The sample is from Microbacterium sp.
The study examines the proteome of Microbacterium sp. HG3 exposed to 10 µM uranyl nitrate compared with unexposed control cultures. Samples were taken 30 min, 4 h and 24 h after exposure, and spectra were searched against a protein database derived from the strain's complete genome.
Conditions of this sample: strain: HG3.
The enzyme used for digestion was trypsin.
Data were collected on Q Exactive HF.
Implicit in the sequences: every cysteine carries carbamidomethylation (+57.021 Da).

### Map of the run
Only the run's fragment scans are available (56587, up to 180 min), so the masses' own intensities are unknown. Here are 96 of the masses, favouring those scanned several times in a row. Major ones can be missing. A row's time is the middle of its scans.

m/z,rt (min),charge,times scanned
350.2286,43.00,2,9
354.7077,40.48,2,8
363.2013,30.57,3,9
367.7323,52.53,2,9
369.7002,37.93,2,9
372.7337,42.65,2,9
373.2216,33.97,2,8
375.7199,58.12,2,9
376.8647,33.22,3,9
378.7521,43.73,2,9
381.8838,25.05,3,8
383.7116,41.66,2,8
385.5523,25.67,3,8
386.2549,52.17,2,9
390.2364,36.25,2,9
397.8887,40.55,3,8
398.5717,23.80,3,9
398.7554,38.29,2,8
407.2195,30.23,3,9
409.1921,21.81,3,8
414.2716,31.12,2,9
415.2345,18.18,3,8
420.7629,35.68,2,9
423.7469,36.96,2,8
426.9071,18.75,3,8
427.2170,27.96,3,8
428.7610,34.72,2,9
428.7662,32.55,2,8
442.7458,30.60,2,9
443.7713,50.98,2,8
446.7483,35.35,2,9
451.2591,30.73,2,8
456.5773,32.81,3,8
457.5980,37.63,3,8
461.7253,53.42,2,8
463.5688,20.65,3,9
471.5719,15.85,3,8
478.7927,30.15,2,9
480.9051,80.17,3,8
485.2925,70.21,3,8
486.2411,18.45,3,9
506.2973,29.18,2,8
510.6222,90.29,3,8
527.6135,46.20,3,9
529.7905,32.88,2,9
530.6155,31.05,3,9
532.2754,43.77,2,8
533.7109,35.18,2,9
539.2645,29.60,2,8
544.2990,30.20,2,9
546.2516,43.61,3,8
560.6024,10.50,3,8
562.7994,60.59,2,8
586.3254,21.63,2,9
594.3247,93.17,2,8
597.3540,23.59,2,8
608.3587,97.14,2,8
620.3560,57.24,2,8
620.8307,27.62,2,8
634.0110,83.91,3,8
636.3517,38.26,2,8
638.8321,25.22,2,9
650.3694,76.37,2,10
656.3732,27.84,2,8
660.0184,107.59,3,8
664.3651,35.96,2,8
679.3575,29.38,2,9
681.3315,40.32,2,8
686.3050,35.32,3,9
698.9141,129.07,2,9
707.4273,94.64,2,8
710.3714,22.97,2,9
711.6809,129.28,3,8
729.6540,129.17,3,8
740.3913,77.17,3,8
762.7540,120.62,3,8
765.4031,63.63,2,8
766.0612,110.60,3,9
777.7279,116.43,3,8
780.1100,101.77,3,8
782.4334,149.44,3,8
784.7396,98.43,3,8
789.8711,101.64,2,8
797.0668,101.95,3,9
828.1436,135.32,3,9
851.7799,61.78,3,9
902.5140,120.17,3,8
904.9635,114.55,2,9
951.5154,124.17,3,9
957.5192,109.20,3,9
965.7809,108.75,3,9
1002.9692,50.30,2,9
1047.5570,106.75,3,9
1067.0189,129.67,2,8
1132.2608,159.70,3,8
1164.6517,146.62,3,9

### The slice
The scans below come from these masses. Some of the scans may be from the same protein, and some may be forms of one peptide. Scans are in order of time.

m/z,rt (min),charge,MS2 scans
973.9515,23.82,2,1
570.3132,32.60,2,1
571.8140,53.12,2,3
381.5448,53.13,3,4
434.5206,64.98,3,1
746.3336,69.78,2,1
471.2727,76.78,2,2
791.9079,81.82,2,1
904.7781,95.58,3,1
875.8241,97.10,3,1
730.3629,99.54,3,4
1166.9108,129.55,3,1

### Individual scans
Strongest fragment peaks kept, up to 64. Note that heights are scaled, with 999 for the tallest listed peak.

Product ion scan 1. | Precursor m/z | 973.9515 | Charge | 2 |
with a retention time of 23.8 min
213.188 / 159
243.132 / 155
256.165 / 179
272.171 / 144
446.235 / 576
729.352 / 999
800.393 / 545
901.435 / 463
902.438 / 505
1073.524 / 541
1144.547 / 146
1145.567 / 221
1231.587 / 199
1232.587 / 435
Possible identities:
1. AAIEDSESATATAPADSSPR	90%
Assignments:
m/z 243.13: int(IE)
m/z 256.17: b3
m/z 272.17: y2
m/z 446.24: y4
m/z 729.35: y7
m/z 800.39: y8
m/z 901.44: y9
m/z 902.44: y9 13C
m/z 1073.52: y11
m/z 1144.55: y12
m/z 1231.59: y13

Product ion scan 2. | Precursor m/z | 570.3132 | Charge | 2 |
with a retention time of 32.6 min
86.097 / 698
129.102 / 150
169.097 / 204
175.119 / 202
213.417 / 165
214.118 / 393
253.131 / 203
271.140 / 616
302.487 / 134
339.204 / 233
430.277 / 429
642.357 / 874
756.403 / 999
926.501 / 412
Possible identities:
1. VNGINPDGVVR	99%
Protein: Short-chain dehydrogenase (RSA3_08345, A0A147F878, Microbacterium testaceum)
Assignments:
m/z 86.10: imm. L/I
m/z 175.12: y1
m/z 214.12: b2
m/z 253.13: b3-H2O
m/z 271.14: b3
m/z 430.28: y4
m/z 642.36: y6
m/z 756.40: y7
m/z 926.50: y9

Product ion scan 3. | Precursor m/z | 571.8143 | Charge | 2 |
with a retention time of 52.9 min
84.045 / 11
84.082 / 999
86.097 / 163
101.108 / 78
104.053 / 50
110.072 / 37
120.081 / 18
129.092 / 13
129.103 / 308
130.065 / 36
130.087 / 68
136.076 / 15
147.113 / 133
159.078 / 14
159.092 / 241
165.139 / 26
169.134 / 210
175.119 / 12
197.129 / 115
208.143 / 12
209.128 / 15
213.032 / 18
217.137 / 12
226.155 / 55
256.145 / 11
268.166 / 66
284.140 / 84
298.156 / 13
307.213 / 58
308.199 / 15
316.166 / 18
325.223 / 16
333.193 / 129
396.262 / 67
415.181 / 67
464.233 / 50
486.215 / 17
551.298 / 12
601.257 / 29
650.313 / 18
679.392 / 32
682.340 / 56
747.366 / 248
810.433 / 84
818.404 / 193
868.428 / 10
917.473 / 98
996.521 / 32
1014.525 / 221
Possible identities:
1. KPVAPWMWK	99%
Protein: Cytochrome ubiquinol oxidase subunit I (cydA, A0A4Y4B8E0, Microbacterium maritypicum)
Assignments:
m/z 84.08: imm. K-NH3
m/z 101.11: a1
m/z 104.05: imm. M
m/z 129.10: y1-H2O
m/z 130.09: y1-NH3
m/z 147.11: y1
m/z 159.09: imm. W
m/z 169.13: int(PV-CO)
m/z 197.13: int(PV)
m/z 208.14: b2-H2O
m/z 209.13: b2-NH3
m/z 226.16: b2
m/z 256.15: int(PW-CO)
m/z 268.17: int(PVA)
m/z 284.14: int(PW)
m/z 307.21: b3-H2O
m/z 308.20: b3-NH3
m/z 316.17: y2-NH3
m/z 325.22: b3
m/z 333.19: y2
m/z 396.26: b4
m/z 415.18: int(PWM)
m/z 464.23: y3
m/z 486.22: int(APWM)
m/z 551.30: int(PVAPW)
m/z 601.26: int(PWMW)
m/z 650.31: y4
m/z 679.39: b6
m/z 682.34: int(PVAPWM)
m/z 747.37: y5
m/z 810.43: b7
m/z 818.40: y6
m/z 917.47: y7
m/z 996.52: b8
m/z 1014.53: y8

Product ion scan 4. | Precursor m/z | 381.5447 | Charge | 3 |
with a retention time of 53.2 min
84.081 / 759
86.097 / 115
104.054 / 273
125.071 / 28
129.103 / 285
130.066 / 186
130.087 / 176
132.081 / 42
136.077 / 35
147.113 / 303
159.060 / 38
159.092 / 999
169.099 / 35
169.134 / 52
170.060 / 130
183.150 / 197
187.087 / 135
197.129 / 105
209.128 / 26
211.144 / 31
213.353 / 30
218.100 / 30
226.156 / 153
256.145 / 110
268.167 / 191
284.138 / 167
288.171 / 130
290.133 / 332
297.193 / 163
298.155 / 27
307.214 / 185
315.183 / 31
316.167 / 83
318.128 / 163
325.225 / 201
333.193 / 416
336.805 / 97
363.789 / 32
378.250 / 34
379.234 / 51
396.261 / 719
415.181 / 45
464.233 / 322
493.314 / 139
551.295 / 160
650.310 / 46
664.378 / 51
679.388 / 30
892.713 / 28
Same neutral mass as scan 3, at another charge and at about the same time. Recurring here: that scan's b2, b3, b4, b6, y1, y2, y3 and y4.
Possible identities:
1. KPVAPWMWK	99%
Protein: Cytochrome ubiquinol oxidase subunit I (cydA, A0A4Y4B8E0, Microbacterium maritypicum)
Assignments:
m/z 84.08: imm. K-NH3
m/z 104.05: imm. M
m/z 129.10: y1-H2O
m/z 130.09: y1-NH3
m/z 147.11: y1
m/z 159.09: imm. W
m/z 169.10: int(AP)
m/z 169.13: int(PV-CO)
m/z 197.13: int(PV)
m/z 209.13: b2-NH3
m/z 226.16: b2
m/z 256.15: int(PW-CO)
m/z 268.17: int(PVA)
m/z 284.14: int(PW)
m/z 290.13: int(WM-CO)
m/z 307.21: b3-H2O
m/z 315.18: y2-H2O
m/z 316.17: y2-NH3
m/z 318.13: int(WM)
m/z 325.23: b3
m/z 333.19: y2
m/z 378.25: b4-H2O
m/z 379.23: b4-NH3
m/z 396.26: b4
m/z 415.18: int(PWM)
m/z 464.23: y3
m/z 493.31: b5
m/z 551.30: int(PVAPW)
m/z 650.31: y4
m/z 679.39: b6

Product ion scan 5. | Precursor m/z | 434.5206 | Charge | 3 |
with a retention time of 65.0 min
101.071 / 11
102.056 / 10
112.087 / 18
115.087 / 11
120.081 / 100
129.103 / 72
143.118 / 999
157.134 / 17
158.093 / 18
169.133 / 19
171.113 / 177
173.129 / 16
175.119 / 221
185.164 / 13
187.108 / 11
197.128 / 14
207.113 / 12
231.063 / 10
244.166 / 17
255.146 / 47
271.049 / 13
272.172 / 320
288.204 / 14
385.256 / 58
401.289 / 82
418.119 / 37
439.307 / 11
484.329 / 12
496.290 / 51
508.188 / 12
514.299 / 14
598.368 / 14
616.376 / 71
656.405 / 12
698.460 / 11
Possible identities: none found

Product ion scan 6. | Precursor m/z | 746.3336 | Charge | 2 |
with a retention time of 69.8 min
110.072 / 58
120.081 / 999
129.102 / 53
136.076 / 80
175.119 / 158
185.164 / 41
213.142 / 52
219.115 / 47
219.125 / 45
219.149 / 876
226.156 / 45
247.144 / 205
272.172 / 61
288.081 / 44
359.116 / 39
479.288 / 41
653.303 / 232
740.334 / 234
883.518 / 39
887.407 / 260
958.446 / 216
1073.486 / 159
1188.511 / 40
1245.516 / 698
Possible identities:
1. FVGDDAFSPYSMR	99%
Assignments:
m/z 120.08: imm. F
m/z 136.08: imm. Y
m/z 175.12: y1
m/z 219.12: int(AF)
m/z 219.15: a2
m/z 247.14: b2
m/z 288.08: int(GDD)
m/z 653.30: y5
m/z 740.33: y6
m/z 887.41: y7
m/z 958.45: y8
m/z 1073.49: y9
m/z 1188.51: y10
m/z 1245.52: y11

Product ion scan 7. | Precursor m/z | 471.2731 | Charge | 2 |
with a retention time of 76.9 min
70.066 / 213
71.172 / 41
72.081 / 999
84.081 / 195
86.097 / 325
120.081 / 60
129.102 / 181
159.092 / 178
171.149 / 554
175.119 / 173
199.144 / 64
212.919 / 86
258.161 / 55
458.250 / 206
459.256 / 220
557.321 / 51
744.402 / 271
Possible identities:
1. VVWVPWR	98%
Protein: Short-chain dehydrogenase (RSA3_08345, A0A147F878, Microbacterium testaceum)
Assignments:
m/z 70.07: imm. P
m/z 72.08: imm. V
m/z 159.09: imm. W
m/z 171.15: a2
m/z 175.12: y1
m/z 199.14: b2
m/z 458.25: y3
m/z 557.32: y4

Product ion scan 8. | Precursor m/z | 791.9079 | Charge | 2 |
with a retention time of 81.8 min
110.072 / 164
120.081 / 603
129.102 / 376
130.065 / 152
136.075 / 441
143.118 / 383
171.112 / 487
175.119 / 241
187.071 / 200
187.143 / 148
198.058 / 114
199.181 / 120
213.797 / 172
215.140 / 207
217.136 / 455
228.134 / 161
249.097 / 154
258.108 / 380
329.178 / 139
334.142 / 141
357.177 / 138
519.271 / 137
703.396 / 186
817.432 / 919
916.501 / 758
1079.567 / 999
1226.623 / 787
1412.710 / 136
Possible identities:
1. VAGEFYVNAINVMR	99%
Protein: Short-chain dehydrogenase (RSA3_08345, A0A147F878, Microbacterium testaceum)
Assignments:
m/z 120.08: imm. F
m/z 136.08: imm. Y
m/z 143.12: a2
m/z 171.11: b2
m/z 175.12: y1
m/z 187.07: int(GE)
m/z 228.13: b3
m/z 258.11: int(AGE)
m/z 334.14: int(GEF)
m/z 357.18: b4
m/z 519.27: y4
m/z 703.40: y6
m/z 817.43: y7
m/z 916.50: y8
m/z 1079.57: y9
m/z 1226.62: y10
m/z 1412.71: y12

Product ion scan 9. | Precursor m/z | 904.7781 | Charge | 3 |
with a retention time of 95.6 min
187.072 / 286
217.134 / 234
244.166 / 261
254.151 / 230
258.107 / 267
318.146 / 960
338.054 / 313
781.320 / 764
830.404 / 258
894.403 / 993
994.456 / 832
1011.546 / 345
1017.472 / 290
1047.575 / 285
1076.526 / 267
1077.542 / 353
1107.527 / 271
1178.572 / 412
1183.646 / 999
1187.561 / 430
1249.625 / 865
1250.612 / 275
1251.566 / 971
Possible identities:
1. ADGIAGHSVGEIAALVGSNVIDADTGM(+15.99)R	90%
Assignments:
m/z 187.07: b2
m/z 781.32: y7
m/z 830.40: y8-CH4SO
m/z 894.40: y8
m/z 994.46: b11
m/z 1107.53: b12
m/z 1178.57: b13
m/z 1187.56: b26-NH3 2+
m/z 1249.63: b14
m/z 1251.57: y12

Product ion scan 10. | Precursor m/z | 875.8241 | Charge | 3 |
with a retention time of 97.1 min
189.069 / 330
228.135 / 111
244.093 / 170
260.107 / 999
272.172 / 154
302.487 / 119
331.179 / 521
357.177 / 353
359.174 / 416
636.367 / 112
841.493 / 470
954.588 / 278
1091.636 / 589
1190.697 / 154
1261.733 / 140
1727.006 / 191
Possible identities:
1. MGAVIDQLAPGPLTAVHLGAGALTVPR	90%
Assignments:
m/z 189.07: b2
m/z 228.14: y4-NH3 2+
m/z 244.09: int(DQ)
m/z 260.11: b3
m/z 272.17: y2
m/z 331.18: a4
m/z 357.18: int(IDQ)
m/z 359.17: b4
m/z 841.49: y9
m/z 954.59: y10
m/z 1091.64: y11
m/z 1190.70: y12
m/z 1261.73: y13
m/z 1727.01: y18

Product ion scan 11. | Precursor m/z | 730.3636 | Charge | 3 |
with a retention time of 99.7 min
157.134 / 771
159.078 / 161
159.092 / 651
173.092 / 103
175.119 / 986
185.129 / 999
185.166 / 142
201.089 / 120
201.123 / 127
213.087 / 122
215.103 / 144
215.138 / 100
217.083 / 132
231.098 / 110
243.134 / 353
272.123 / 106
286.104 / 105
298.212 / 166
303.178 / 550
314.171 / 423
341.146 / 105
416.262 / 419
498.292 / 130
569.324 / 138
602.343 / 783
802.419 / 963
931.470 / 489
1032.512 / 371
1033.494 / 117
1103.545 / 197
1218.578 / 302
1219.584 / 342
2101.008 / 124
Possible identities:
1. ALLEAASSEVDATEAEWLQR	99%
Assignments:
m/z 157.13: a2
m/z 159.08: int(AS)
m/z 159.09: imm. W
m/z 173.09: int(AT)
m/z 175.12: y1
m/z 185.13: b2
m/z 201.09: int(EA)
m/z 213.09: int(TE-H2O)
m/z 215.10: int(VD)
m/z 215.14: int(LE-CO)
m/z 217.08: int(SE)
m/z 231.10: int(TE)
m/z 243.13: int(LE)
m/z 272.12: int(EAA)
m/z 298.21: b3
m/z 303.18: y2
m/z 314.17: int(LEA)
m/z 416.26: y3
m/z 498.29: b5
m/z 569.32: b6
m/z 602.34: y4
m/z 802.42: y6
m/z 931.47: y7
m/z 1032.51: y8
m/z 1103.55: y9
m/z 1218.58: y10
m/z 1219.58: y10 13C
m/z 2101.01: y19-NH3

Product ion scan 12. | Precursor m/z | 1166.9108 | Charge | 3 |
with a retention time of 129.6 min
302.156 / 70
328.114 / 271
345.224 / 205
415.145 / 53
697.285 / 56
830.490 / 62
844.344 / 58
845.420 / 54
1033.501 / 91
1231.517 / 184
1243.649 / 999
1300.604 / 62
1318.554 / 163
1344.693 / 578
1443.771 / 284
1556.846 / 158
Possible identities:
1. DTHDLDFTTNASPDDILAIVTPISTAQWDIGR	90%
Assignments:
m/z 328.11: int(PDD)
m/z 345.22: y3
m/z 415.15: int(SPDD)
m/z 697.29: b6
m/z 844.34: b7
m/z 845.42: y7
m/z 1033.50: y9
m/z 1231.52: b11
m/z 1243.65: y11
m/z 1318.55: b12
m/z 1344.69: y12
m/z 1443.77: y13
m/z 1556.85: y14

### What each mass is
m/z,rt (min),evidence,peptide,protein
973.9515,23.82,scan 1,AAIEDSESATATAPADSSPR,-
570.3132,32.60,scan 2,VNGINPDGVVR,Short-chain dehydrogenase (A0A147F878)
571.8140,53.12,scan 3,KPVAPWMWK,cydA
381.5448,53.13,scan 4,KPVAPWMWK,cydA
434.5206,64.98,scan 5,not assigned,-
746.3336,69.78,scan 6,FVGDDAFSPYSMR,-
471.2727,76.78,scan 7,VVWVPWR,Short-chain dehydrogenase (A0A147F878)
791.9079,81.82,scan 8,VAGEFYVNAINVMR,Short-chain dehydrogenase (A0A147F878)
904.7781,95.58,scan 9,ADGIAGHSVGEIAALVGSNVIDADTGM(+15.99)R,-
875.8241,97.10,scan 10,MGAVIDQLAPGPLTAVHLGAGALTVPR,-
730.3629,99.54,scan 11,ALLEAASSEVDATEAEWLQR,-
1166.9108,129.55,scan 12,DTHDLDFTTNASPDDILAIVTPISTAQWDIGR,-

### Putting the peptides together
- Scans 2, 7 and 8: 3 peptides of Short-chain dehydrogenase (RSA3_08345, A0A147F878, Microbacterium testaceum). These scans cover residues 149-155, 366-379 and 593-603 of its 678 residues.